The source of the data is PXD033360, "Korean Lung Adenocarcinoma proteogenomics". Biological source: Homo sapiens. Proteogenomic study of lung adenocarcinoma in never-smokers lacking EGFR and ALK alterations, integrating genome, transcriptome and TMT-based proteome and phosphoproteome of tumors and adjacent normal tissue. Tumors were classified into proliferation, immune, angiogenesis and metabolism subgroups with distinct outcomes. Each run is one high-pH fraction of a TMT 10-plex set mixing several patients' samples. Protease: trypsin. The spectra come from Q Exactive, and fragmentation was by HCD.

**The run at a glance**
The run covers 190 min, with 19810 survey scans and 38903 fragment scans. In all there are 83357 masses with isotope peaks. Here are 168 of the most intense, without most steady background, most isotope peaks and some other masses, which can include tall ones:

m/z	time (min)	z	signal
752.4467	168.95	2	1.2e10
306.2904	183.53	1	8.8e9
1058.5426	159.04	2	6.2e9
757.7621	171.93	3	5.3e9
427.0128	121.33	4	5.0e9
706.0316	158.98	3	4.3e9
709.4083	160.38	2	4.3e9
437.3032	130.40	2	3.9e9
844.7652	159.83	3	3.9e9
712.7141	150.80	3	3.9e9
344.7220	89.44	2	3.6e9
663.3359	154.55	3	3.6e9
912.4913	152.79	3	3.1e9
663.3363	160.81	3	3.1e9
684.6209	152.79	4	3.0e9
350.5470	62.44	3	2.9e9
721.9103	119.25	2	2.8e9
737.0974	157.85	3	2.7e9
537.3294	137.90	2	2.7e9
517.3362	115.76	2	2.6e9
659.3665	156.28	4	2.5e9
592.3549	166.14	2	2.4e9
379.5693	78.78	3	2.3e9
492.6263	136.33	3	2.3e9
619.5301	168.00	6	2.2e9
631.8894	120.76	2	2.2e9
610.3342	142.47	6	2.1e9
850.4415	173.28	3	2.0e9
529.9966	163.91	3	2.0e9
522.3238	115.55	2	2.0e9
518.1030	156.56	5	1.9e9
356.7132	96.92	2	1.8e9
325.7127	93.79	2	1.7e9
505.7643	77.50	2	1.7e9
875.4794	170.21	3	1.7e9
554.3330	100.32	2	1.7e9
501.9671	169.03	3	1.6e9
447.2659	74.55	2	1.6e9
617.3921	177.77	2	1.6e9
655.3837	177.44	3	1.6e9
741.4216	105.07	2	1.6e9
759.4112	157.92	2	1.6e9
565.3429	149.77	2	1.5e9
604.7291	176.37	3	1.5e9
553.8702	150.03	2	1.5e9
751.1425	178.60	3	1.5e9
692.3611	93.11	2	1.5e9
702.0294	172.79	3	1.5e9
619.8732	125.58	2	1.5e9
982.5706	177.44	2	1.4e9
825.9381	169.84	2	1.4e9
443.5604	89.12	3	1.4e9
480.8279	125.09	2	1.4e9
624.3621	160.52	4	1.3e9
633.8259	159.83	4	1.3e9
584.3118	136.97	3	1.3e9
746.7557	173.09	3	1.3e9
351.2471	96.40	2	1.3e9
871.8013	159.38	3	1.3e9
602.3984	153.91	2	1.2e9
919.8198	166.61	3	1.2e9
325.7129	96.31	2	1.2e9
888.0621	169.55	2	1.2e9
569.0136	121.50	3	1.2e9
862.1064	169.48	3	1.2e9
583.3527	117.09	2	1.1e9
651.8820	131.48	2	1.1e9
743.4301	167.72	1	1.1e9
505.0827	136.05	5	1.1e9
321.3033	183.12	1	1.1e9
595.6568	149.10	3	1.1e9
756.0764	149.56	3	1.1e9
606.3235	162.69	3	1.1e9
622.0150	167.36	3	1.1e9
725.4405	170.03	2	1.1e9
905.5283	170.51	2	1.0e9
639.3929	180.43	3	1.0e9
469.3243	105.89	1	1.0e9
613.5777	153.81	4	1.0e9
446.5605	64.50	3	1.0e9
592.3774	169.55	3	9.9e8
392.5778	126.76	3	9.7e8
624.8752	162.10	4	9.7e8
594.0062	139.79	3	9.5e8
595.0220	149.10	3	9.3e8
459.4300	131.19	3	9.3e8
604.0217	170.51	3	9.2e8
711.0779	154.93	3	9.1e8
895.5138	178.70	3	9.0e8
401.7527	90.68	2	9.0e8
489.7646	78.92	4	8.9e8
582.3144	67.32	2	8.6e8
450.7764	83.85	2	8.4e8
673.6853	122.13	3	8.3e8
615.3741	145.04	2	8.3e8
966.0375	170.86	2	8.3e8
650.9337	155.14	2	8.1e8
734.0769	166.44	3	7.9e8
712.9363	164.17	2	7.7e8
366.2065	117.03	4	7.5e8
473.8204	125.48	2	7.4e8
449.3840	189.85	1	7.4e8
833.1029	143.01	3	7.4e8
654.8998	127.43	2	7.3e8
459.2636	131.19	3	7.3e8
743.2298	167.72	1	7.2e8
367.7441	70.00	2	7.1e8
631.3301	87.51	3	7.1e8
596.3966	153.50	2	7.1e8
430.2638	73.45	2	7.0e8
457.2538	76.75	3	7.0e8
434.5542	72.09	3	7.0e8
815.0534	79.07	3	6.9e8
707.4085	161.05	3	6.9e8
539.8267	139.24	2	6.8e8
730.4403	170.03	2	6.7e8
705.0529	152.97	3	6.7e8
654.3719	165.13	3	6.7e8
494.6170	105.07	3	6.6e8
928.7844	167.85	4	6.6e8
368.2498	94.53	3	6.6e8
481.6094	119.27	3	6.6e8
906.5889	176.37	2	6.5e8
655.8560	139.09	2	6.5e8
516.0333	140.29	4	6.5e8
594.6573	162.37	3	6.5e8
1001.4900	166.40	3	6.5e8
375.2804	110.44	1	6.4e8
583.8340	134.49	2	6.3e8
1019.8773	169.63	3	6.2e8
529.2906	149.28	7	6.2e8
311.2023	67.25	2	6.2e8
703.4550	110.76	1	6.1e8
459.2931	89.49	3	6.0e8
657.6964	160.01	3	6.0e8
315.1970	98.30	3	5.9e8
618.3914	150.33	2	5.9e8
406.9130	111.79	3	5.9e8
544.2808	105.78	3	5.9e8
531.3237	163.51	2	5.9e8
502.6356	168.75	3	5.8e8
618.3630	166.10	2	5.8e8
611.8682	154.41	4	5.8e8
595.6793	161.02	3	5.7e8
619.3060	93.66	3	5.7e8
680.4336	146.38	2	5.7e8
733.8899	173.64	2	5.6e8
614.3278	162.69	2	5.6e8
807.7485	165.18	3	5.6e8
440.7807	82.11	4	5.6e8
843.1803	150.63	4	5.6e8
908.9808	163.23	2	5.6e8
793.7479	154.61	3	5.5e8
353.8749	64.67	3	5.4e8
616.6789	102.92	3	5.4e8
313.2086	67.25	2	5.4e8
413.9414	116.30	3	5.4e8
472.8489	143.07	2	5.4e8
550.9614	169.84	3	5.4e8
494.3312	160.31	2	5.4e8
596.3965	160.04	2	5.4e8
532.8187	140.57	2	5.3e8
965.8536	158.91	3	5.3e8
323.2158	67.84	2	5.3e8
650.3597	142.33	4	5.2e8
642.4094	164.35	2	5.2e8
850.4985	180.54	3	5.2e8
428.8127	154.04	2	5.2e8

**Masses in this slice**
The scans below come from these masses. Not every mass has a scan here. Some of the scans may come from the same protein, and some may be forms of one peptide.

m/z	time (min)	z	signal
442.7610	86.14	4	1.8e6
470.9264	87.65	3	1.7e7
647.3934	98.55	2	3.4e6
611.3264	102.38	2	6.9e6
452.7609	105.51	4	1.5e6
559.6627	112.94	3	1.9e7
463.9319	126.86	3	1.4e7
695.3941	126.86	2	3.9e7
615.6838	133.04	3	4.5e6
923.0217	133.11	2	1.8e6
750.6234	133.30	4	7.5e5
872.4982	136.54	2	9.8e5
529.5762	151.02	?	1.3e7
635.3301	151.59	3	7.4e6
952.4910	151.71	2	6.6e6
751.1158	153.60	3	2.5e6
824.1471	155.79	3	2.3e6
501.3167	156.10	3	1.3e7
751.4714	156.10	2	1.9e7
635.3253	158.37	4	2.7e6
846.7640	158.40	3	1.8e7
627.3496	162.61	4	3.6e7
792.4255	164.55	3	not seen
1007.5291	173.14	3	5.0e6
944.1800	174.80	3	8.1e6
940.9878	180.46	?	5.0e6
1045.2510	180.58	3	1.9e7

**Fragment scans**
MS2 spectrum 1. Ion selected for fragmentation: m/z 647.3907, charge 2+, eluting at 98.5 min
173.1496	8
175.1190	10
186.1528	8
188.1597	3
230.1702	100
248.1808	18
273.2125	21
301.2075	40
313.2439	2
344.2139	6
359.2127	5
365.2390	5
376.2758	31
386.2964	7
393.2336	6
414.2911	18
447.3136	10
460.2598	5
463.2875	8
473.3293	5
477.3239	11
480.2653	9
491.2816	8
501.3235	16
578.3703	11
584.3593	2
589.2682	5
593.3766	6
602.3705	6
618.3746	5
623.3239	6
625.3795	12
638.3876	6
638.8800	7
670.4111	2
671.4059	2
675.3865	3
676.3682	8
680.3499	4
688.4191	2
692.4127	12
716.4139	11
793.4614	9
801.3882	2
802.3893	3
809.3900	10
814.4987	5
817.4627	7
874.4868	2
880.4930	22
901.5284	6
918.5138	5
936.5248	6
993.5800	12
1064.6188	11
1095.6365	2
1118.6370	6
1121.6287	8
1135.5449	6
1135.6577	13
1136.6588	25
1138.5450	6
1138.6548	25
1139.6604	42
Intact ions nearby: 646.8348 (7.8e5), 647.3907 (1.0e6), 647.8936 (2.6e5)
Likeliest peptide: (+229.16)-ALSTNTTK(+229.16)
Confidence in the match: 0.99
Source protein: Glucose-6-phosphate isomerase (GPI, P06744)
Fragment matches: {"whole tag": 230.1702, "a1": 273.2125, "b1": 301.2075, "y1": 376.2758, "a2": 386.2964, "b2": 414.2911, "a3": 473.3293, "y2": 477.3239, "b3": 501.3235, "y3": 578.3703, "b4-H2O": 584.3593, "b4": 602.3705, "precursor-H2O^2+": 638.3876, "precursor-NH3^2+": 638.8800, "y4-NH3": 675.3865, "a5": 688.4191, "y4": 692.4127, "b5": 716.4139, "y5": 793.4614, "b6": 817.4627, "y6": 880.4930, "b7": 918.5138, "y7": 993.5800}

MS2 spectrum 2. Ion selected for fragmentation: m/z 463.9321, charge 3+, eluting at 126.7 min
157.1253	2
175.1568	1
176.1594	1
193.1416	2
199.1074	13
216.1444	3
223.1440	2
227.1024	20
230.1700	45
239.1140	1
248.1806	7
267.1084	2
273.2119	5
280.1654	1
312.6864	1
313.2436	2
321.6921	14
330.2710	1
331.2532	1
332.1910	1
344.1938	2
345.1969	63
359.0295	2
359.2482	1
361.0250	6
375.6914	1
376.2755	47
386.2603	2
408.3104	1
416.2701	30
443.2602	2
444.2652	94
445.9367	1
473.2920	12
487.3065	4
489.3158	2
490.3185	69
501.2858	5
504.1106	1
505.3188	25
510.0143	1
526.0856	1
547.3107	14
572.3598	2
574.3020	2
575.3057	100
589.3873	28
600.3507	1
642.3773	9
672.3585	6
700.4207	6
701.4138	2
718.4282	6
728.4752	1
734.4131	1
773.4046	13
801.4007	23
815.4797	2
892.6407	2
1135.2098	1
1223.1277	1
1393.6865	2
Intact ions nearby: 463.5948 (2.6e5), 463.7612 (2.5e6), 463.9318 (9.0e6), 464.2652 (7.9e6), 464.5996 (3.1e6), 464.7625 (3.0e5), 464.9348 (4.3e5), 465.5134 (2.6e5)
Likeliest peptide: (+229.16)-DVMPEVNK(+229.16)
Confidence in the match: 0.99
Source protein: Glucose-6-phosphate isomerase (GPI, P06744)
Fragment matches: {"int PE-CO": 199.1074, "int PE": 227.1024, "whole tag": 230.1700, "b1": 345.1969, "y1-NH3": 359.2482, "y1": 376.2755, "a2": 416.2701, "b2": 444.2652, "y2-NH3": 473.2920, "y2": 490.3185, "a3": 547.3107, "y3-NH3": 572.3598, "b3": 575.3057, "y3": 589.3873, "b4": 672.3585, "y4-H2O": 700.4207, "y4": 718.4282, "a5": 773.4046, "b5": 801.4007, "y5": 815.4797}

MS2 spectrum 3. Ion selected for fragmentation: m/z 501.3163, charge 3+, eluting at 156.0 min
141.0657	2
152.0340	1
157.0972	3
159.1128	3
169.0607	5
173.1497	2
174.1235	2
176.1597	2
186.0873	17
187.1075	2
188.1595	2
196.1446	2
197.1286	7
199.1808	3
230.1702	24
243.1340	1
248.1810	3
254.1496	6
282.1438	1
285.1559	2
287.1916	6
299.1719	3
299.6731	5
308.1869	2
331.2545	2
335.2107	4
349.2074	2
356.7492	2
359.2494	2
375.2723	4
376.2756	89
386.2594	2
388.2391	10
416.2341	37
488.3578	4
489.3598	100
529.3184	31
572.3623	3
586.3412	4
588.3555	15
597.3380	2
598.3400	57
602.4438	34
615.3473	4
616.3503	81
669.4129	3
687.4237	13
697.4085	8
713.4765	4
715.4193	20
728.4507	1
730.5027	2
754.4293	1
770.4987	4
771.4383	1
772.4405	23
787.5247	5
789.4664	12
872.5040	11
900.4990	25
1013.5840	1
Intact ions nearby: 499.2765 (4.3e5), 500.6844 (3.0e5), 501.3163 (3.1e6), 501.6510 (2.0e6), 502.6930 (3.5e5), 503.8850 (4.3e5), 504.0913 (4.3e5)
Likeliest peptide: (+229.16)-GELSVGQLLK(+229.16)
Confidence in the match: 0.99
Source protein: Isoform 2 of Acyl-coenzyme A thioesterase 11 (ACOT11, Q8WXI4-2) (or a close relative)
Fragment matches: {"int VG": 157.0972, "int SV-CO": 159.1128, "int GQ": 186.0873, "int SV": 187.1075, "whole tag": 230.1702, "int EL": 243.1340, "int VGQ": 285.1559, "b1": 287.1916, "int GQL": 299.1719, "y1-NH3": 359.2494, "y1": 376.2756, "a2": 388.2391, "b2": 416.2341, "y2": 489.3598, "b3": 529.3184, "a4": 588.3555, "b4-H2O": 598.3400, "y3": 602.4438, "b4": 616.3503, "a5": 687.4237, "b5-H2O": 697.4085, "y4-NH3": 713.4765, "b5": 715.4193, "y4": 730.5027, "b6-H2O": 754.4293, "y5-NH3": 770.4987, "b6": 772.4405, "y5": 787.5247, "a7": 872.5040, "b7": 900.4990, "b8": 1013.5840}

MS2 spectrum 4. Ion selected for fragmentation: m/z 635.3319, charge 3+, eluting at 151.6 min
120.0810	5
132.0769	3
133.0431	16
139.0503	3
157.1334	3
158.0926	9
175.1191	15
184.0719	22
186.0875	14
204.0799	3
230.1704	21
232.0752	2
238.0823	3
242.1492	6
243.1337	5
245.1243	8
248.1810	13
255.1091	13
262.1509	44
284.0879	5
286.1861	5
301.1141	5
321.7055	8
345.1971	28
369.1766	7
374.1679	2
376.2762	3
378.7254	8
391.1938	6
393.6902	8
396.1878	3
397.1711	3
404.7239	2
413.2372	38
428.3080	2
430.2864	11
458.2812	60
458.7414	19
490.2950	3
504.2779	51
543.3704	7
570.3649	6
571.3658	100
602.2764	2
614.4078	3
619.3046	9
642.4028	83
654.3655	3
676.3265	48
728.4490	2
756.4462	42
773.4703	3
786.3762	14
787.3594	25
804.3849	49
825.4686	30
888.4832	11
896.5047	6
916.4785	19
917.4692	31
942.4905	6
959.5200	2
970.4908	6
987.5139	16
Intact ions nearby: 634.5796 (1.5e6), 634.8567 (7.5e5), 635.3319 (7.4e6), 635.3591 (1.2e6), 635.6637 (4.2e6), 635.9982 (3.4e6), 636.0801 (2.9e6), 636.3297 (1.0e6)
Likeliest peptide: (+229.16)-DLLANC(+57.02)AIQGDLESR
Confidence in the match: 0.99
Source protein: Isoform 2 of Acyl-coenzyme A thioesterase 11 (ACOT11, Q8WXI4-2) (or a close relative)
Fragment matches: {"imm(C(cam))": 133.0431, "y1-NH3": 158.0926, "y1": 175.1191, "int AN": 186.0875, "int C(+57.02)A-CO": 204.0799, "whole tag": 230.1704, "int C(+57.02)A": 232.0752, "int IQ": 242.1492, "int LE": 243.1337, "y2-NH3": 245.1243, "y2": 262.1509, "int QGD": 301.1141, "b1": 345.1971, "y3-NH3": 374.1679, "y3": 391.1938, "y7-H2O^2+": 393.6902, "a2": 430.2864, "b2": 458.2812, "y4": 504.2779, "a3": 543.3704, "b3": 571.3658, "y5-NH3": 602.2764, "a4": 614.4078, "y5": 619.3046, "b4": 642.4028, "y6": 676.3265, "a5": 728.4490, "b5": 756.4462, "y7-H2O": 786.3762, "y7-NH3": 787.3594, "y7": 804.3849, "a6": 888.4832, "b6": 916.4785, "y8": 917.4692, "a7": 959.5200, "b7-NH3": 970.4908, "b7": 987.5139}

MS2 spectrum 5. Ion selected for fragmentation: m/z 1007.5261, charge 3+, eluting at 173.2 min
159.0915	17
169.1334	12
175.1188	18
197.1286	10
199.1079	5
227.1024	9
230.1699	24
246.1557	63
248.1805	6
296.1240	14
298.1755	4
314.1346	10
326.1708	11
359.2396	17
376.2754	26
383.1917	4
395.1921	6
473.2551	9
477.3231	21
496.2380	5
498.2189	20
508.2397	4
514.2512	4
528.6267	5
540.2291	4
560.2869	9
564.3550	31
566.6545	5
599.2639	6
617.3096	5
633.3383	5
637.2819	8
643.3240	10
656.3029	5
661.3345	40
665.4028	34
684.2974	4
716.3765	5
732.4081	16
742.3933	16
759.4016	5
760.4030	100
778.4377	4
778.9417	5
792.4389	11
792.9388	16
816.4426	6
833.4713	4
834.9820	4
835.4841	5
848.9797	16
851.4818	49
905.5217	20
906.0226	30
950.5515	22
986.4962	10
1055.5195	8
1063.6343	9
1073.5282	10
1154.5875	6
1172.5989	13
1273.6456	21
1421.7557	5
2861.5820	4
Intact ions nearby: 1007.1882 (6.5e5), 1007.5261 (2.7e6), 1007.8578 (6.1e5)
Likeliest peptide: (+229.16)-NESTVPESVTPVEGDWLVWTSTK(+229.16) isolated at M+1
Confidence in the match: 0.99
Source protein: Neurobeachin-like protein 1 (NBEAL1, Q6ZS30)
Fragment matches: {"imm(W)": 159.0915, "int VP-CO": 169.1334, "int VP": 197.1286, "int TP": 199.1079, "int PE": 227.1024, "whole tag": 230.1699, "int PES-H2O": 296.1240, "int TVP": 298.1755, "int PES": 314.1346, "int VPE": 326.1708, "y1": 376.2754, "int PVEG": 383.1917, "b2": 473.2551, "y2": 477.3231, "int PVEGD": 498.2189, "int PESVT": 514.2512, "b3": 560.2869, "y3": 564.3550, "a4": 633.3383, "b4-H2O": 643.3240, "b4": 661.3345, "y4": 665.4028, "int PVEGDW": 684.2974, "a5": 732.4081, "b5-H2O": 742.3933, "b5": 760.4030, "y5-H2O": 833.4713, "y5": 851.4818, "y6": 950.5515, "b7": 986.4962, "b8-H2O": 1055.5195, "y7": 1063.6343, "b8": 1073.5282, "b9-H2O": 1154.5875, "b9": 1172.5989, "b10": 1273.6456, "y10": 1421.7557}

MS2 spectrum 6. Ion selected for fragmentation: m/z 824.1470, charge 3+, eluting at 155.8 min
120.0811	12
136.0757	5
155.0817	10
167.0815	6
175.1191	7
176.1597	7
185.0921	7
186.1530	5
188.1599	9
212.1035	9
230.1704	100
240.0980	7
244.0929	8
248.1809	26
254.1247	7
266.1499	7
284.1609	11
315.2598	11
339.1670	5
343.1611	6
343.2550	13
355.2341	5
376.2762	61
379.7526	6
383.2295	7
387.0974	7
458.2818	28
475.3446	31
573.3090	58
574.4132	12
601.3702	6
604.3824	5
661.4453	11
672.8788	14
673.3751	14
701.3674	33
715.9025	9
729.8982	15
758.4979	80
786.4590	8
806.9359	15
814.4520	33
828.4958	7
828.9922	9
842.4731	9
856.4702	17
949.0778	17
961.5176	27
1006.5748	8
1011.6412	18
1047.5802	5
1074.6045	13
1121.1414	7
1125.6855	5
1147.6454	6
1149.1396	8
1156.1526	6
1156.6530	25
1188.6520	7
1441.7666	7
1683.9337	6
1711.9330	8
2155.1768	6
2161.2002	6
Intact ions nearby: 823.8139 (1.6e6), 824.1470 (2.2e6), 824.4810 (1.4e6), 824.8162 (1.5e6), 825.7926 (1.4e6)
Likeliest peptide: (+229.16)-LDDQIFLNRNPGVPSVVK(+229.16) isolated at M+1
Confidence in the match: 0.99
Source protein: Regulatory-associated protein of mTOR (RPTOR, Q8N122)
Fragment matches: {"imm(F)": 120.0811, "int PG": 155.0817, "int PS-H2O": 167.0815, "int PS": 185.0921, "int NP": 212.1035, "whole tag": 230.1704, "int DQ": 244.0929, "int VPS-H2O": 266.1499, "int VPS": 284.1609, "a1": 315.2598, "b1": 343.2550, "y1": 376.2762, "y5^2+": 379.7526, "int VPSV": 383.2295, "b2": 458.2818, "y2": 475.3446, "b3": 573.3090, "y3": 574.4132, "y4": 661.4453, "b9^2+": 672.8788, "a4": 673.3751, "b4": 701.3674, "b10^2+": 729.8982, "y5": 758.4979, "a5": 786.4590, "b12^2+": 806.9359, "b5": 814.4520, "y13^2+": 828.4958, "y13^2+ isotope": 828.9922, "b13^2+": 856.4702, "b6": 961.5176, "y16^2+": 1006.5748, "y8": 1011.6412, "b17^2+": 1047.5802, "b7": 1074.6045, "y9": 1125.6855, "b8": 1188.6520, "b10-NH3": 1441.7666, "a13": 1683.9337, "b13": 1711.9330}

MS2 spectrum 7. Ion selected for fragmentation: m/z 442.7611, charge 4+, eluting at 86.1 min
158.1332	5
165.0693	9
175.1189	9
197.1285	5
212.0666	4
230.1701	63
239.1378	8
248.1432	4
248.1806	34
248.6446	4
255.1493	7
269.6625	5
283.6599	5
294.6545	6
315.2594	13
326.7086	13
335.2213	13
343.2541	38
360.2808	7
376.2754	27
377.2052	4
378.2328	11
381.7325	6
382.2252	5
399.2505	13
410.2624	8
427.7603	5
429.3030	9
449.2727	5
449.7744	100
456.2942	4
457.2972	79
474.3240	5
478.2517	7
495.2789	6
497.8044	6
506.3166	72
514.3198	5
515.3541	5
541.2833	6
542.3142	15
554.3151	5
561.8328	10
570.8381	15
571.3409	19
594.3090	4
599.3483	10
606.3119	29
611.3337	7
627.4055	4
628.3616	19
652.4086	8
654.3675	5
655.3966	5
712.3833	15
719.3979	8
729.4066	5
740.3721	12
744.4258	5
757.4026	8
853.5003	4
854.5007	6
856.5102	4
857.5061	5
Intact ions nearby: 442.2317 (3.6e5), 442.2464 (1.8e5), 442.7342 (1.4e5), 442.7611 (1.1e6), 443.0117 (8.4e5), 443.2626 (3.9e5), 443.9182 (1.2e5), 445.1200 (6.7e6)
Likeliest peptide: (+229.16)-LNNGEITQHRK(+229.16)
Confidence in the match: 0.99
Source protein: C4b-binding protein alpha chain (C4BPA, P04003)
Fragment matches: {"whole tag": 230.1701, "a1": 315.2594, "y3-NH3^2+": 326.7086, "y3^2+": 335.2213, "b1": 343.2541, "y1": 376.2754, "y4^2+": 399.2505, "a2": 429.3030, "y5^2+": 449.7744, "b2": 457.2972, "y6-NH3^2+": 497.8044, "y6^2+": 506.3166, "y2-NH3": 515.3541, "b3-NH3": 554.3151, "y7-H2O^2+": 561.8328, "y7^2+": 570.8381, "b3": 571.3409, "y8^2+": 599.3483, "b4-NH3": 611.3337, "b4": 628.3616, "y3-NH3": 652.4086, "a5": 729.4066, "b5-NH3": 740.3721, "b5": 757.4026}

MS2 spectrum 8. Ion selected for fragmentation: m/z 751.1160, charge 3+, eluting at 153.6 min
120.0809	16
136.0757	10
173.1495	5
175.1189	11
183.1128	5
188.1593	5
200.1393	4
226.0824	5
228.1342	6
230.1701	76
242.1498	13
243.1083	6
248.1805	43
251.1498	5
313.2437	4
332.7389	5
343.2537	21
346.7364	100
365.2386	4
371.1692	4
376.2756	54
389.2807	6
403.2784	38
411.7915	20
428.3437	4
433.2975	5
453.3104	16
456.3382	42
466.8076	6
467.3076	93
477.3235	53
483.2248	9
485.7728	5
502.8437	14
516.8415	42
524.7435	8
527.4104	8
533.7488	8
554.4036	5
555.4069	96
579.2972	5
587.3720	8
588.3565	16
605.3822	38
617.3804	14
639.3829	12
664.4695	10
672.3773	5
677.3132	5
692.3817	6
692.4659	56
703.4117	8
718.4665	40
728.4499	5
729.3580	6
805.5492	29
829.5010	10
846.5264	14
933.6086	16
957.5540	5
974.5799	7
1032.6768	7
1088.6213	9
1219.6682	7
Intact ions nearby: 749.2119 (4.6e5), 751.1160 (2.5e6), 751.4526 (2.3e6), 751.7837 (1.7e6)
Likeliest peptide: (+229.16)-LLVHLQVMNQQLQTK(+229.16)
Confidence in the match: 0.99
Source protein: Engulfment and cell motility protein 3 (ELMO3, Q96BJ8)
Fragment matches: {"int QV-CO": 200.1393, "int QV": 228.1342, "whole tag": 230.1701, "int LQ": 242.1498, "int NQ": 243.1083, "int HL": 251.1498, "b1": 343.2537, "b4^2+": 346.7364, "int NQQ": 371.1692, "y1": 376.2756, "b5^2+": 403.2784, "a2": 428.3437, "b2": 456.3382, "b6^2+": 467.3076, "y2": 477.3235, "b7^2+": 516.8415, "a3": 527.4104, "b3": 555.4069, "y3-H2O": 587.3720, "y3-NH3": 588.3565, "y3": 605.3822, "b9^2+": 639.3829, "a4": 664.4695, "b4": 692.4659, "b10^2+": 703.4117, "y4": 718.4665, "b5": 805.5492, "y5-NH3": 829.5010, "y5": 846.5264, "b6": 933.6086, "y6-NH3": 957.5540, "y6": 974.5799, "b7": 1032.6768, "y7": 1088.6213, "y8": 1219.6682}

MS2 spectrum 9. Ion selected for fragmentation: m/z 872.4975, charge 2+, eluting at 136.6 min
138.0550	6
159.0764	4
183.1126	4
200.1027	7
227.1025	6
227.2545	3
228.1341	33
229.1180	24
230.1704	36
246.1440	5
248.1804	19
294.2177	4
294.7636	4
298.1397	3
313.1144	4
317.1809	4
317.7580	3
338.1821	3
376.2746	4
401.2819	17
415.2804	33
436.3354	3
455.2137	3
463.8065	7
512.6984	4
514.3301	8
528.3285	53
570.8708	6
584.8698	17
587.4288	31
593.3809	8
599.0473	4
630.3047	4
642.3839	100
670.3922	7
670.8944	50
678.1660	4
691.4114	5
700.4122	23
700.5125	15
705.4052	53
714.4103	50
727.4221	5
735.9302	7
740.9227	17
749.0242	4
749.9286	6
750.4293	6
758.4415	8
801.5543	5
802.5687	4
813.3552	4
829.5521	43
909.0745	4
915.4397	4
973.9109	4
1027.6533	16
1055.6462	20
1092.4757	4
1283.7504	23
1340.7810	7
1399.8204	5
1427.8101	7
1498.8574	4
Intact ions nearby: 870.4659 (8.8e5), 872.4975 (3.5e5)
Likeliest peptide: (+229.16)-K(+229.16)IEPELDGSAQV
Confidence in the match: 0.99
Source protein: Glucose-6-phosphate isomerase (GPI, P06744)
Fragment matches: {"int SA": 159.0764, "int AQ": 200.1027, "int EP": 227.1025, "y2-H2O": 228.1341, "y2-NH3": 229.1180, "whole tag": 230.1704, "y2": 246.1440, "y3": 317.1809, "int PELD": 455.2137, "b6^2+": 584.8698, "b1": 587.4288, "b7^2+": 642.3839, "b8^2+": 670.8944, "b2": 700.5125, "b9-H2O^2+": 705.4052, "b9^2+": 714.4103, "b10-H2O^2+": 740.9227, "b10^2+": 749.9286, "b10^2+ isotope": 750.4293, "a3": 801.5543, "b3": 829.5521, "y9": 915.4397, "a5": 1027.6533, "b5": 1055.6462, "b7": 1283.7504, "b8": 1340.7810, "a9": 1399.8204, "b9": 1427.8101, "b10": 1498.8574}

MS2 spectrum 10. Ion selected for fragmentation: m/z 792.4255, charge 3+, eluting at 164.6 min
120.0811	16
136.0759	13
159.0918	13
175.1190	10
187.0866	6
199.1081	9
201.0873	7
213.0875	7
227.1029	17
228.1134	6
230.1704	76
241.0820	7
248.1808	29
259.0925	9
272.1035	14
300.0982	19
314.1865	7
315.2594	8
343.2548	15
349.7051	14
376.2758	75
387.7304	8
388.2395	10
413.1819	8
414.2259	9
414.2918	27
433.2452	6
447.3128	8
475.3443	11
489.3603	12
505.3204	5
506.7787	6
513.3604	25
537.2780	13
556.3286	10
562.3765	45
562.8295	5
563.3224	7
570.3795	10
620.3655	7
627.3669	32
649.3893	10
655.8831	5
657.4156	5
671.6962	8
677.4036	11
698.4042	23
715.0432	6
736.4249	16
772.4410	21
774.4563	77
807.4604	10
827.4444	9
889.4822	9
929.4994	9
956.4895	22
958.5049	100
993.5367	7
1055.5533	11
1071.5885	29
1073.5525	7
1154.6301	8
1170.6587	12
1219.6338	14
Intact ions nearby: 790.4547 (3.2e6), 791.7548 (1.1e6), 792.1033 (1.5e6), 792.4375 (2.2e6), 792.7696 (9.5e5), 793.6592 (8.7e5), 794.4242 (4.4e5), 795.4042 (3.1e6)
Likeliest peptide: (+229.16)-ASPAAAEEVVPEWASC(+57.02)LK(+229.16) isolated at M+2
Confidence in the match: 0.99
Source protein: Synaptopodin (SYNPO, Q8N3V7)
Fragment matches: {"imm(W)": 159.0918, "whole tag": 230.1704, "y1": 376.2758, "b2": 388.2395, "int PEW": 413.1819, "y2": 489.3603, "b4": 556.3286, "b5": 627.3669, "y3": 649.3893, "b6": 698.4042, "y4": 736.4249, "y5": 807.4604, "b7": 827.4444, "b8": 956.4895, "y6": 993.5367, "b9": 1055.5533, "b10": 1154.6301, "y8": 1219.6338}

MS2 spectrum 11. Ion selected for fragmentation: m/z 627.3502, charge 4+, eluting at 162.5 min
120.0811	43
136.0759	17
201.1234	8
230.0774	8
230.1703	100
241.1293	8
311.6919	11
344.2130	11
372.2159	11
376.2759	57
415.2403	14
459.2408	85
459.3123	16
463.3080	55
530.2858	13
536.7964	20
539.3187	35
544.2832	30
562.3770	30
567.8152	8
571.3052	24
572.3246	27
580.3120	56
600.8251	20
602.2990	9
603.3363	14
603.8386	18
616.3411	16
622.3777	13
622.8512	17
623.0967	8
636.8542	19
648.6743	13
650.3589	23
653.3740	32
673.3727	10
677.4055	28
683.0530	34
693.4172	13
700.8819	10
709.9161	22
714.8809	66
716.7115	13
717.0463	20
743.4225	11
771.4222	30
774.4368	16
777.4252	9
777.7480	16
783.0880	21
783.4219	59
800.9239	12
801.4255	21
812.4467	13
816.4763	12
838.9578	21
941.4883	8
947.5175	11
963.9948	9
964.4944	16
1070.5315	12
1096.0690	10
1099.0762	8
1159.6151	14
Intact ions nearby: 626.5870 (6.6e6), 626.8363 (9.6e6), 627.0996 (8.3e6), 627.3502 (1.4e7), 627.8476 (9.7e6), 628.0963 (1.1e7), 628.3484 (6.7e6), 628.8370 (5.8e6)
Likeliest peptide: (+229.16)-NDLTREEIVELMRDVSK(+229.16) isolated at M+1
Confidence in the match: 0.99
Source protein: Caspase-3 (CASP3, P42574)
Fragment matches: {"whole tag": 230.1703, "b1": 344.2130, "y1": 376.2759, "b5^2+": 415.2403, "b2": 459.2408, "y2": 463.3080, "y7^2+": 539.3187, "b7^2+": 544.2832, "y3": 562.3770, "b3": 572.3246, "b8^2+": 600.8251, "y8^2+": 603.8386, "b14^3+": 648.6743, "b9^2+": 650.3589, "y9^2+": 653.3740, "b4": 673.3727, "y4": 677.4055, "y15^3+": 683.0530, "y10^2+": 709.9161, "b10^2+": 714.8809, "b11^2+": 771.4222, "y11^2+": 774.4368, "b5-NH3": 812.4467, "y5-NH3": 816.4763, "y12^2+": 838.9578, "b6-NH3": 941.4883, "y6-NH3": 947.5175, "b14-NH3^2+": 963.9948, "b14-NH3^2+ isotope": 964.4944, "b7-NH3": 1070.5315}

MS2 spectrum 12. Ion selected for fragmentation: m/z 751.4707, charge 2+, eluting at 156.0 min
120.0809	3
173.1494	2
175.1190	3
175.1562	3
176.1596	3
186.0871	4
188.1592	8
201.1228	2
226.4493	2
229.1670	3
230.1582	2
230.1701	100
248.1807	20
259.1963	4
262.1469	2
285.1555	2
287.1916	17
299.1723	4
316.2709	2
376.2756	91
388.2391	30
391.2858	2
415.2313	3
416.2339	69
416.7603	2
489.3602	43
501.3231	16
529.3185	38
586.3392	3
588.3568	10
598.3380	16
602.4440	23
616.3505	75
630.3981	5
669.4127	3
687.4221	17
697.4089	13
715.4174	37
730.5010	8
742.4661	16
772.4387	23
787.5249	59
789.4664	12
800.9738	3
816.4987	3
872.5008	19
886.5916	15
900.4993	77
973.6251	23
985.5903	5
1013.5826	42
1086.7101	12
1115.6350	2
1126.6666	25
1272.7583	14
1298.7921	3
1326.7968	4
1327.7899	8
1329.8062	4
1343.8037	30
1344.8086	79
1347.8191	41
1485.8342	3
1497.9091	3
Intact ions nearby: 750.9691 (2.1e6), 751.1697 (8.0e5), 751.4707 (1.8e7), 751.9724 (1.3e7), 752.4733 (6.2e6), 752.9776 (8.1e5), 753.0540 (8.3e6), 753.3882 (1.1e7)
The same neutral mass as scan 3, at another charge and at about the same time. Shared peaks include that scan's b6, b7, b8, y1, y2, y3, y4 and y5.
Likeliest peptide: (+229.16)-GELSVGQLLK(+229.16)
Confidence in the match: 0.99
Source protein: Isoform 2 of Acyl-coenzyme A thioesterase 11 (ACOT11, Q8WXI4-2) (or a close relative)
Fragment matches: {"int GQ": 186.0871, "int LS": 201.1228, "whole tag": 230.1701, "a1": 259.1963, "int VGQ": 285.1555, "b1": 287.1916, "int GQL": 299.1723, "y1": 376.2756, "a2": 388.2391, "b2": 416.2339, "y2": 489.3602, "a3": 501.3231, "b3": 529.3185, "a4": 588.3568, "b4-H2O": 598.3380, "y3": 602.4440, "b4": 616.3505, "a5": 687.4221, "b5-H2O": 697.4089, "b5": 715.4174, "y4": 730.5010, "precursor-H2O^2+": 742.4661, "b6": 772.4387, "y5": 787.5249, "a7": 872.5008, "y6": 886.5916, "b7": 900.4993, "y7": 973.6251, "a8": 985.5903, "b8": 1013.5826, "y8": 1086.7101, "b9": 1126.6666}

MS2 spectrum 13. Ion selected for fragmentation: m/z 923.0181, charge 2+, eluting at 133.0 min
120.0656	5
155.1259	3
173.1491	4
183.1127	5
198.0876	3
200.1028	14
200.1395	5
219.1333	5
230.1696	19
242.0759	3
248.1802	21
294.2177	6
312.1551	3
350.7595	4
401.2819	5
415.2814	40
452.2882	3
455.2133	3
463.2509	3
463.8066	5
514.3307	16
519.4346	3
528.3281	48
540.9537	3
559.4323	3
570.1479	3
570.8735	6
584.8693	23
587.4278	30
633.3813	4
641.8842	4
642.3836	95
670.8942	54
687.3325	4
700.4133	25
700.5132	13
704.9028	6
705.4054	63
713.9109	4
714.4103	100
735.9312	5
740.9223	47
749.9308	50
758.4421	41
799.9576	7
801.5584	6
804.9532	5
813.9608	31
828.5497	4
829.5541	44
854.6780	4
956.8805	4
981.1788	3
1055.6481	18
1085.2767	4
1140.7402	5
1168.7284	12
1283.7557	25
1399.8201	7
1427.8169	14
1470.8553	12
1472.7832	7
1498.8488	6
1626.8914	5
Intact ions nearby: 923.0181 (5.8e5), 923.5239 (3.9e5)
Against scan 9, this peptide measures about 101.04 Da heavier. Recurring here: that scan's b6^2+, b7, b7^2+, b8^2+, b9, b9^2+, b10 and b10^2+.
Likeliest peptide: (+229.16)-K(+229.16)IEPELDGSAQVT
Confidence in the match: 0.99
Source protein: Glucose-6-phosphate isomerase (GPI, P06744)
Fragment matches: {"y1": 120.0656, "int AQ": 200.1028, "y2": 219.1333, "whole tag": 230.1696, "int PELD": 455.2133, "a1": 559.4323, "b6^2+": 584.8693, "b1": 587.4278, "b7-H2O^2+": 633.3813, "b7^2+": 642.3836, "b8^2+": 670.8942, "b2": 700.5132, "b9-H2O^2+": 705.4054, "b9^2+": 714.4103, "b10-H2O^2+": 740.9223, "b10^2+": 749.9308, "a3": 801.5584, "b11-H2O^2+": 804.9532, "b11^2+": 813.9608, "b3": 829.5541, "b5": 1055.6481, "a6": 1140.7402, "b6": 1168.7284, "b7": 1283.7557, "a9": 1399.8201, "b9": 1427.8169, "a10": 1470.8553, "b10": 1498.8488, "b11": 1626.8914}

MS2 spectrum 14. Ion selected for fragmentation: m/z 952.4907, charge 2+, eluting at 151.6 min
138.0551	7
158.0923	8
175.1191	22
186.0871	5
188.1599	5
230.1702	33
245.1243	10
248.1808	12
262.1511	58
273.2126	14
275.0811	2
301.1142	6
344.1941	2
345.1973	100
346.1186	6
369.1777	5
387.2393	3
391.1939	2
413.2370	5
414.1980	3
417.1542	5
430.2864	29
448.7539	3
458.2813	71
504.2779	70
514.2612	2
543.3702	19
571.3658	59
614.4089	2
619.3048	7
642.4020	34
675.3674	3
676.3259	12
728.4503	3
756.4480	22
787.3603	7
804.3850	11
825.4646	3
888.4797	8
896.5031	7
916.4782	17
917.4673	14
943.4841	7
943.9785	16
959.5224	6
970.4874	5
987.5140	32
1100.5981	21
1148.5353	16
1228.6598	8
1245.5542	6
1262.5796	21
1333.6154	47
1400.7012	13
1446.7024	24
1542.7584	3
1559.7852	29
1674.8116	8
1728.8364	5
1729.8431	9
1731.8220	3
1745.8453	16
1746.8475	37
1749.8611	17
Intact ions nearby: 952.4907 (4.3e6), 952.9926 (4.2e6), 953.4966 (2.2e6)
The same neutral mass as scan 4, in a different charge state and at about the same time. Shared peaks include scan 4's y1, y2, y3, y4, y5, y6, y7 and y8.
Likeliest peptide: (+229.16)-DLLANC(+57.02)AIQGDLESR
Confidence in the match: 0.99
Source protein: Isoform 2 of Acyl-coenzyme A thioesterase 11 (ACOT11, Q8WXI4-2) (or a close relative)
Fragment matches: {"y1-NH3": 158.0923, "y1": 175.1191, "int AN": 186.0871, "whole tag": 230.1702, "y2-NH3": 245.1243, "y2": 262.1511, "int NC(+57.02)": 275.0811, "int QGD": 301.1142, "b1": 345.1973, "int ANC(+57.02)": 346.1186, "y3": 391.1939, "int IQGD": 414.1980, "int ANC(+57.02)A": 417.1542, "a2": 430.2864, "b2": 458.2813, "y4": 504.2779, "a3": 543.3702, "b3": 571.3658, "a4": 614.4089, "y5": 619.3048, "b4": 642.4020, "y6": 676.3259, "a5": 728.4503, "b5": 756.4480, "y7-NH3": 787.3603, "y7": 804.3850, "a6": 888.4797, "b6": 916.4782, "y8": 917.4673, "precursor-H2O^2+": 943.4841, "precursor-NH3^2+": 943.9785, "a7": 959.5224, "b7-NH3": 970.4874, "b7": 987.5140, "b8": 1100.5981, "y10": 1148.5353, "b9": 1228.6598, "y11-NH3": 1245.5542, "y11": 1262.5796, "y12": 1333.6154, "b11": 1400.7012, "y13": 1446.7024, "y14-NH3": 1542.7584, "y14": 1559.7852}

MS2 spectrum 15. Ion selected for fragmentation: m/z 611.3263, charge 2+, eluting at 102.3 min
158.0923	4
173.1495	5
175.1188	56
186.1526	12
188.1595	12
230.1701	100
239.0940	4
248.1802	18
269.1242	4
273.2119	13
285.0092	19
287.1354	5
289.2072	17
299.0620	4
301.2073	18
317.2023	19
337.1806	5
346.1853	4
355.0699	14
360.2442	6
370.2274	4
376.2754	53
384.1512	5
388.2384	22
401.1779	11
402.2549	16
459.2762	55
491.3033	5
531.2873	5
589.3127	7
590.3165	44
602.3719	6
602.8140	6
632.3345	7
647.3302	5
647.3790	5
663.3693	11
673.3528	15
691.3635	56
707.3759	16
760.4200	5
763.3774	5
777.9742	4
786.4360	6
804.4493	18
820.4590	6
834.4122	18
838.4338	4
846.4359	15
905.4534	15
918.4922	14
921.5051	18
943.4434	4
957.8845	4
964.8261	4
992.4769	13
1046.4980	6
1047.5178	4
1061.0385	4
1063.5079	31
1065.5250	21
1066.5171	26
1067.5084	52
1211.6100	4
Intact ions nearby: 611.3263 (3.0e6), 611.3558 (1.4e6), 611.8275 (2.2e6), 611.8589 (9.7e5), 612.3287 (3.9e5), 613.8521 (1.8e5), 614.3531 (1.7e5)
Likeliest peptide: (+229.16)-SAAMTLNER
Confidence in the match: 0.99
Source protein: Bcl-2-associated transcription factor 1 (BCLAF1, Q9NYF8)
Fragment matches: {"y1-NH3": 158.0923, "y1": 175.1188, "whole tag": 230.1701, "y2-NH3": 287.1354, "a1": 289.2072, "b1": 317.2023, "a2": 360.2442, "b2-H2O": 370.2274, "b2": 388.2384, "y3-NH3": 401.1779, "b3": 459.2762, "y4": 531.2873, "b4": 590.3165, "precursor-NH3^2+": 602.8140, "y5": 632.3345, "a5": 663.3693, "b5-H2O": 673.3528, "b5": 691.3635, "y6": 763.3774, "b6-H2O": 786.4360, "b6": 804.4493, "y7": 834.4122, "y8": 905.4534, "b7": 918.4922}
Probable co-eluting peptide: (+229.16)-ATLSEDK(+229.16), 2+, precursor 611.36. Ions: y1 376.2754, b2 402.2549, y2 491.3033, b4 602.3719, y4 707.3759, y5 820.4590, b6 846.4359, y6 921.5051

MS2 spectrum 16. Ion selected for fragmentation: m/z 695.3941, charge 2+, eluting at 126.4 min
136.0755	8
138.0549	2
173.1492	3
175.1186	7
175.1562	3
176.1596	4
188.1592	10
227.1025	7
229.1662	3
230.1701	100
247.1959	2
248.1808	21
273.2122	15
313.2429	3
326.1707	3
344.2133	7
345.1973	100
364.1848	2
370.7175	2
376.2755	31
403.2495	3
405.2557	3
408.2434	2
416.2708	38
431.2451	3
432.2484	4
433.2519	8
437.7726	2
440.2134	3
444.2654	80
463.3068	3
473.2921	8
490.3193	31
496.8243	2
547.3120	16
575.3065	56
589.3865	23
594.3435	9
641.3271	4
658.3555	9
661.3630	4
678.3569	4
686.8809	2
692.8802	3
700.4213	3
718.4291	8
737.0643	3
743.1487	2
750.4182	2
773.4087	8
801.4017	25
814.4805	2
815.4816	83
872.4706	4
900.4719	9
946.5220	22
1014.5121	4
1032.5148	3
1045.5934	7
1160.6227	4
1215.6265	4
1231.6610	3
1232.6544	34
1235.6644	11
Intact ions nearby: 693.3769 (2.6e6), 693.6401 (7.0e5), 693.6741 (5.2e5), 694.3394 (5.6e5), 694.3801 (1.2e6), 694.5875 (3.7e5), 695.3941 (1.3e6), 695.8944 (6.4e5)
Same neutral mass as scan 2, in a different charge state and at about the same time. Shared peaks include scan 2's b2, b3, b5, y1, y2, y3, y4 and y5.
Likeliest peptide: (+229.16)-DVMPEVNK(+229.16)
Confidence in the match: 0.99
Source protein: Glucose-6-phosphate isomerase (GPI, P06744)
Fragment matches: {"int PE": 227.1025, "whole tag": 230.1701, "int PEV": 326.1707, "b1": 345.1973, "y1": 376.2755, "y5^2+": 408.2434, "a2": 416.2708, "int PEVN": 440.2134, "b2": 444.2654, "y2-NH3": 473.2921, "y2": 490.3193, "a3": 547.3120, "b3": 575.3065, "y3": 589.3865, "precursor-NH3^2+": 686.8809, "y4-H2O": 700.4213, "y4": 718.4291, "a5": 773.4087, "b5": 801.4017, "y5": 815.4816, "a6": 872.4706, "b6": 900.4719, "y6": 946.5220, "b7": 1014.5121, "y7": 1045.5934}

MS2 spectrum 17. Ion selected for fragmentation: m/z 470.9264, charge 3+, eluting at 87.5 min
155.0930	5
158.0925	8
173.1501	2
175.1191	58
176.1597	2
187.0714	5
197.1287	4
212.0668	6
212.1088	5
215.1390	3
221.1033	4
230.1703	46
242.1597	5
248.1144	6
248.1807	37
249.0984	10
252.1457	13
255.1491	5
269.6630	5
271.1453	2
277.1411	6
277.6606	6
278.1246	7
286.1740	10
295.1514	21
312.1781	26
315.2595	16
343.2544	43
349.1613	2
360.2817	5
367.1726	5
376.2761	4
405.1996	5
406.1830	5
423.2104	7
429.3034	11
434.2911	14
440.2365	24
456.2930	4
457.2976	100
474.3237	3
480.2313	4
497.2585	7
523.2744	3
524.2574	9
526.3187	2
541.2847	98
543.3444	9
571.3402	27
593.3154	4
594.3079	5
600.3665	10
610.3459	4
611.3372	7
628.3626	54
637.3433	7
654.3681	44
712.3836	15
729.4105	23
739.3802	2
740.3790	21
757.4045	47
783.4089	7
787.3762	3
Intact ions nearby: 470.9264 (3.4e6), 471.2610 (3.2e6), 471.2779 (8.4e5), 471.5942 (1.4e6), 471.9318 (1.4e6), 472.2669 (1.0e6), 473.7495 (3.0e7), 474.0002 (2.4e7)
Compared with scan 7, this peptide measures about 357.26 Da lighter. Shared peaks include scan 7's b1, b2, b3, b4 and b5. Shifted by that mass, divided by the ion's charge: that scan's y5^2+ to 271.1453 (y4^2+ here).
Likeliest peptide: (+229.16)-LNNGEITQHR
Confidence in the match: 0.99
Source protein: C4b-binding protein alpha chain (C4BPA, P04003)
Fragment matches: {"y1-NH3": 158.0925, "y1": 175.1191, "int GE": 187.0714, "int IT-H2O": 197.1287, "y3-NH3^2+": 212.1088, "int IT": 215.1390, "whole tag": 230.1703, "y4^2+": 271.1453, "y2-NH3": 295.1514, "y2": 312.1781, "a1": 315.2595, "b1": 343.2544, "int TQH-H2O": 349.1613, "int TQH": 367.1726, "y3-NH3": 423.2104, "a2": 429.3034, "y3": 440.2365, "b2": 457.2976, "y4-H2O": 523.2744, "y4-NH3": 524.2574, "y4": 541.2847, "a3": 543.3444, "b3": 571.3402, "a4": 600.3665, "b4-H2O": 610.3459, "b4-NH3": 611.3372, "b4": 628.3626, "y5-NH3": 637.3433, "y5": 654.3681, "a5": 729.4105, "b5-NH3": 740.3790, "b5": 757.4045, "y6": 783.4089}

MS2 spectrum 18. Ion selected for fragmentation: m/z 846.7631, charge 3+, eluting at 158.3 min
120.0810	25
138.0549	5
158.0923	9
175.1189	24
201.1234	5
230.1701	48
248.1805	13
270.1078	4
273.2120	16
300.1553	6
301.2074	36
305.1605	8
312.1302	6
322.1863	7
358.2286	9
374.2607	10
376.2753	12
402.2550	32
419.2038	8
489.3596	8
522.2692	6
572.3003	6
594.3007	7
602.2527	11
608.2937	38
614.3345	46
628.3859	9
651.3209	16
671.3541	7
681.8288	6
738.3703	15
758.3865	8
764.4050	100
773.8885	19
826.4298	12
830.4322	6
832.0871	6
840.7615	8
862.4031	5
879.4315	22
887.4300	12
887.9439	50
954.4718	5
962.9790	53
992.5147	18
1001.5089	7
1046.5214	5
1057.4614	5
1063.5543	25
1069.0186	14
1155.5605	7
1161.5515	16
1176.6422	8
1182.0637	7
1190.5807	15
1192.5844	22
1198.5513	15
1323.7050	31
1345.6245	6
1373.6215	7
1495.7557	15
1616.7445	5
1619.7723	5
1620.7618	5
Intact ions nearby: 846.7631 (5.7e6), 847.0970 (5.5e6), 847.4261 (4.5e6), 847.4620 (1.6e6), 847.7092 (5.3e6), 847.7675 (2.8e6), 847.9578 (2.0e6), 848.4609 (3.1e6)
Likeliest peptide: (+229.16)-ATPDGSERGDFLALDLGGTNFR
Confidence in the match: 0.99
Source protein: Hexokinase-3 (HK3, P52790)
Fragment matches: {"imm(F)": 120.0810, "y1-NH3": 158.0923, "y1": 175.1189, "whole tag": 230.1701, "int PDG": 270.1078, "a1": 273.2120, "int ALD": 300.1553, "b1": 301.2074, "y2-NH3": 305.1605, "y2": 322.1863, "a2": 374.2607, "b2": 402.2550, "y3-NH3": 419.2038, "b8^2+": 522.2692, "y5": 594.3007, "b10^2+": 608.2937, "b4": 614.3345, "y6": 651.3209, "b5": 671.3541, "b11^2+": 681.8288, "b12^2+": 738.3703, "b6": 758.3865, "y7": 764.4050, "b13^2+": 773.8885, "y15^2+": 826.4298, "b14^2+": 830.4322, "precursor-H2O^3+": 840.7615, "y8-NH3": 862.4031, "y8": 879.4315, "b7": 887.4300, "b15^2+": 887.9439, "y18-NH3^2+": 954.4718, "y18^2+": 962.9790, "y9": 992.5147, "b18^2+": 1001.5089, "y10-NH3": 1046.5214, "y10": 1063.5543, "y20^2+": 1069.0186, "y11": 1176.6422, "b10-NH3": 1198.5513, "y12": 1323.7050, "b11-NH3": 1345.6245, "y14": 1495.7557}

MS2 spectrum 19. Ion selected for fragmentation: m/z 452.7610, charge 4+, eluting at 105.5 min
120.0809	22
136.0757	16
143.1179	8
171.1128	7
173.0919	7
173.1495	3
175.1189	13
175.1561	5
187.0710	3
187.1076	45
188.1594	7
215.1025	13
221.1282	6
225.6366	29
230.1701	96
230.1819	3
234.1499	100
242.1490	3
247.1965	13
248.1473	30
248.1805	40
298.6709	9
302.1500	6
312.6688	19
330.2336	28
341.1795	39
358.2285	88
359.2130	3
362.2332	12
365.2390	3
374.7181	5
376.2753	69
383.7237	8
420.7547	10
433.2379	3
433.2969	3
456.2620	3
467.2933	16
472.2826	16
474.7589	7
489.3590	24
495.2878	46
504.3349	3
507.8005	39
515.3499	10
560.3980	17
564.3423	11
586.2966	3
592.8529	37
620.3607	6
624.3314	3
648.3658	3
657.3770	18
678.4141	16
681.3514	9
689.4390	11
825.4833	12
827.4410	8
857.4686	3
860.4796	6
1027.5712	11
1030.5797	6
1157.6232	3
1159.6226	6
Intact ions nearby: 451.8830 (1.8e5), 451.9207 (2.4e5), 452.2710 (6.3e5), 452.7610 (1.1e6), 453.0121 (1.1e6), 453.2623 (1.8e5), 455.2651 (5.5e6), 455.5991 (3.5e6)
Likeliest peptide: (+229.16)-QHEGLATFYRK(+229.16)
Confidence in the match: 0.99
Source protein: 2',5'-phosphodiesterase 12 (PDE12, Q6L8Q7)
Fragment matches: {"imm(F)": 120.0809, "imm(Y)": 136.0757, "int GL-CO": 143.1179, "int GL": 171.1128, "int AT": 173.0919, "int EG": 187.0710, "whole tag": 230.1701, "int GLA": 242.1490, "b2^2+": 248.1473, "b3^2+": 312.6688, "a1": 330.2336, "b4^2+": 341.1795, "b1": 358.2285, "y1": 376.2753, "b6^2+": 433.2379, "a2": 467.2933, "y5^2+": 472.2826, "b7-H2O^2+": 474.7589, "b2": 495.2878, "y6^2+": 507.8005, "y2-NH3": 515.3499, "y7^2+": 564.3423, "y8^2+": 592.8529, "b3": 624.3314, "y9-H2O^2+": 648.3658, "y9^2+": 657.3770, "y3-NH3": 678.4141, "b4": 681.3514, "y4-NH3": 825.4833}

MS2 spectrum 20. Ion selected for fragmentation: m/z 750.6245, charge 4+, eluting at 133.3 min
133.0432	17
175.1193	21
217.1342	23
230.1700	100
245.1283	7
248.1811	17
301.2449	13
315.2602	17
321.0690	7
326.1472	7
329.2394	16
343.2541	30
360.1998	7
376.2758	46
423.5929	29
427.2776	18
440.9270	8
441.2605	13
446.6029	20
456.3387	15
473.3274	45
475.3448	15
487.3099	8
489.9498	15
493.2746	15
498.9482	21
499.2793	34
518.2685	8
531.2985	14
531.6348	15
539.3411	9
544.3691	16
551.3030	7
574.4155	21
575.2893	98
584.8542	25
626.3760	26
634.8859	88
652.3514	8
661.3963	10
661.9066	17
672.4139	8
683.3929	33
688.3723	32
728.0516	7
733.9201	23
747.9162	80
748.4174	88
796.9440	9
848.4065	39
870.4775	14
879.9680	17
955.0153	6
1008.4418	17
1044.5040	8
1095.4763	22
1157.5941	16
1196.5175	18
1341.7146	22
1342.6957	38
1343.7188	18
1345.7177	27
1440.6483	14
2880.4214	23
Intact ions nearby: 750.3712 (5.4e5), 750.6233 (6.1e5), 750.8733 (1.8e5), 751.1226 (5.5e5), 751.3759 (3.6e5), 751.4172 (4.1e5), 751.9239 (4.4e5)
Likeliest peptide: (+229.16)-VSAPLRFPAM(+15.99)NEPFTSC(+57.02)C(+57.02)IGSAGQR isolated at M+1
Confidence in the match: 0.85
Source protein: Neurobeachin-like protein 1 (NBEAL1, Q6ZS30)
Fragment matches: {"imm(C(cam))": 133.0432, "y1": 175.1193, "whole tag": 230.1700, "a1": 301.2449, "b1": 329.2394, "y3": 360.1998, "b6^2+": 427.2776, "b3": 487.3099, "y5": 518.2685, "y6": 575.2893, "b9^2+": 584.8542, "y7": 688.3723, "y8": 848.4065, "y9": 1008.4418, "y10": 1095.4763, "y11": 1196.5175, "y13": 1440.6483}

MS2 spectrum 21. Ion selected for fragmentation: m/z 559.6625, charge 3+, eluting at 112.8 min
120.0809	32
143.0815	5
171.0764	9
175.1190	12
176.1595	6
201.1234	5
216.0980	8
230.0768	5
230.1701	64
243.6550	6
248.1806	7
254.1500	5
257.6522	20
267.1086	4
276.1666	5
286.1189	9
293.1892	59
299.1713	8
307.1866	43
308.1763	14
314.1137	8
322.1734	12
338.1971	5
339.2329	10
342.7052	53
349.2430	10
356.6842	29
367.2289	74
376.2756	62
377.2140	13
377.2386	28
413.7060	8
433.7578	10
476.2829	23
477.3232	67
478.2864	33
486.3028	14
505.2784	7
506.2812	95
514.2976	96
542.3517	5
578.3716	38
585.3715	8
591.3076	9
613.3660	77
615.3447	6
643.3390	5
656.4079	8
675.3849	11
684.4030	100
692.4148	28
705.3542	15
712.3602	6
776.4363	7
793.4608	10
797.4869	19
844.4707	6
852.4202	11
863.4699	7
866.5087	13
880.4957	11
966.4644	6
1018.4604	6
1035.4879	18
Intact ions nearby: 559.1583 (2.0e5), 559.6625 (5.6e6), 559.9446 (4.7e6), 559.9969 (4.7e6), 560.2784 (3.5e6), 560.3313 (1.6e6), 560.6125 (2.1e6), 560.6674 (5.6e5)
Compared with scan 1, the neutral mass is about 383.20 Da heavier. The peaks in common include scan 1's y1, y2, y3, y4, y5 and y6. Moved by the same mass: that scan's b1 to 684.4030 (b4 here), b2 to 797.4869 (b5 here).
Likeliest peptide: (+229.16)-HFVALSTNTTK(+229.16)
Confidence in the match: 0.99
Source protein: Glucose-6-phosphate isomerase (GPI, P06744)
Fragment matches: {"imm(F)": 120.0809, "int LS": 201.1234, "int TN": 216.0980, "whole tag": 230.1701, "b2^2+": 257.6522, "b3^2+": 307.1866, "y4-NH3^2+": 338.1971, "a1": 339.2329, "b4^2+": 342.7052, "b1": 367.2289, "y1": 376.2756, "b6-H2O^2+": 433.7578, "y2": 477.3232, "a2": 486.3028, "b2": 514.2976, "y3": 578.3716, "a3": 585.3715, "b3": 613.3660, "a4": 656.4079, "y4-NH3": 675.3849, "b4": 684.4030, "y4": 692.4148, "y5-NH3": 776.4363, "y5": 793.4608, "b5": 797.4869, "y6-NH3": 863.4699, "b6-H2O": 866.5087, "y6": 880.4957}

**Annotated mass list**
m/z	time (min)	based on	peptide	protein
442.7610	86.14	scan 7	(+229.16)-LNNGEITQHRK(+229.16)	C4BPA
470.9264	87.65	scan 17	(+229.16)-LNNGEITQHR	C4BPA
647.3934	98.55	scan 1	(+229.16)-ALSTNTTK(+229.16)	GPI
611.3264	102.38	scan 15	(+229.16)-SAAMTLNER	BCLAF1
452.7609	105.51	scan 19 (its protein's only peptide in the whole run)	(+229.16)-QHEGLATFYRK(+229.16)	PDE12 (rests on one peptide)
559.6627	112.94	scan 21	(+229.16)-HFVALSTNTTK(+229.16)	GPI
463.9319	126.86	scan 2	(+229.16)-DVMPEVNK(+229.16)	GPI
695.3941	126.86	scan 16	(+229.16)-DVMPEVNK(+229.16)	GPI
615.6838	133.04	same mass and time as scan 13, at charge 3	(+229.16)-K(+229.16)IEPELDGSAQVT	GPI
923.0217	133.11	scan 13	(+229.16)-K(+229.16)IEPELDGSAQVT	GPI
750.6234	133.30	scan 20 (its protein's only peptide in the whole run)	(+229.16)-VSAPLRFPAM(+15.99)NEPFTSC(+57.02)C(+57.02)IGSAGQR isolated at M+1	NBEAL1 (rests on one peptide)
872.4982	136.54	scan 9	(+229.16)-K(+229.16)IEPELDGSAQV	GPI
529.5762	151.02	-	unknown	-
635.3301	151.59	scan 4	(+229.16)-DLLANC(+57.02)AIQGDLESR	ACOT11 (or a close relative)
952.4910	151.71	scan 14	(+229.16)-DLLANC(+57.02)AIQGDLESR	ACOT11 (or a close relative)
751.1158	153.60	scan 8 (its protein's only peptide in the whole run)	(+229.16)-LLVHLQVMNQQLQTK(+229.16)	ELMO3 (rests on one peptide)
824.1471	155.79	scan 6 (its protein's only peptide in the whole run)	(+229.16)-LDDQIFLNRNPGVPSVVK(+229.16) isolated at M+1	RPTOR (rests on one peptide)
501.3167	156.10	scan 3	(+229.16)-GELSVGQLLK(+229.16)	ACOT11 (or a close relative)
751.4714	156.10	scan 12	(+229.16)-GELSVGQLLK(+229.16)	ACOT11 (or a close relative)
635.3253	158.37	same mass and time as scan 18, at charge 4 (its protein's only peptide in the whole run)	(+229.16)-ATPDGSERGDFLALDLGGTNFR	HK3 (rests on one peptide)
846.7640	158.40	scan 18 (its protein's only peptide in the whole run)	(+229.16)-ATPDGSERGDFLALDLGGTNFR	HK3 (rests on one peptide)
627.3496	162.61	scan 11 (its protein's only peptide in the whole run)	(+229.16)-NDLTREEIVELMRDVSK(+229.16) isolated at M+1	CASP3 (rests on one peptide)
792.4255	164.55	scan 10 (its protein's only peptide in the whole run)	(+229.16)-ASPAAAEEVVPEWASC(+57.02)LK(+229.16) isolated at M+2	SYNPO (rests on one peptide)
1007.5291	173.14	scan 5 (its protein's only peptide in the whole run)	(+229.16)-NESTVPESVTPVEGDWLVWTSTK(+229.16) isolated at M+1	NBEAL1 (rests on one peptide)
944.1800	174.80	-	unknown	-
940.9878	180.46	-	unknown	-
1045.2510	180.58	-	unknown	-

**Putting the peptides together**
- Scans 1, 2, 9, 13, 16 and 21: 5 peptides of Glucose-6-phosphate isomerase (GPI, P06744). These scans cover residues 117-124, 242-252 and 524-536 of its 558 residues.
- Scans 3, 4, 12 and 14: 2 peptides of Isoform 2 of Acyl-coenzyme A thioesterase 11 (ACOT11, Q8WXI4-2). These scans cover residues 62-71 and 193-207 of its 594 residues. Each could also come from a close relative.
- Scans 5 and 20: 2 peptides of Neurobeachin-like protein 1 (NBEAL1, Q6ZS30). These scans cover residues 694-718 and 897-919 of its 2694 residues.
- Scans 7 and 17: 2 peptides of C4b-binding protein alpha chain (C4BPA, P04003). These scans cover residues 370-380 of its 597 residues.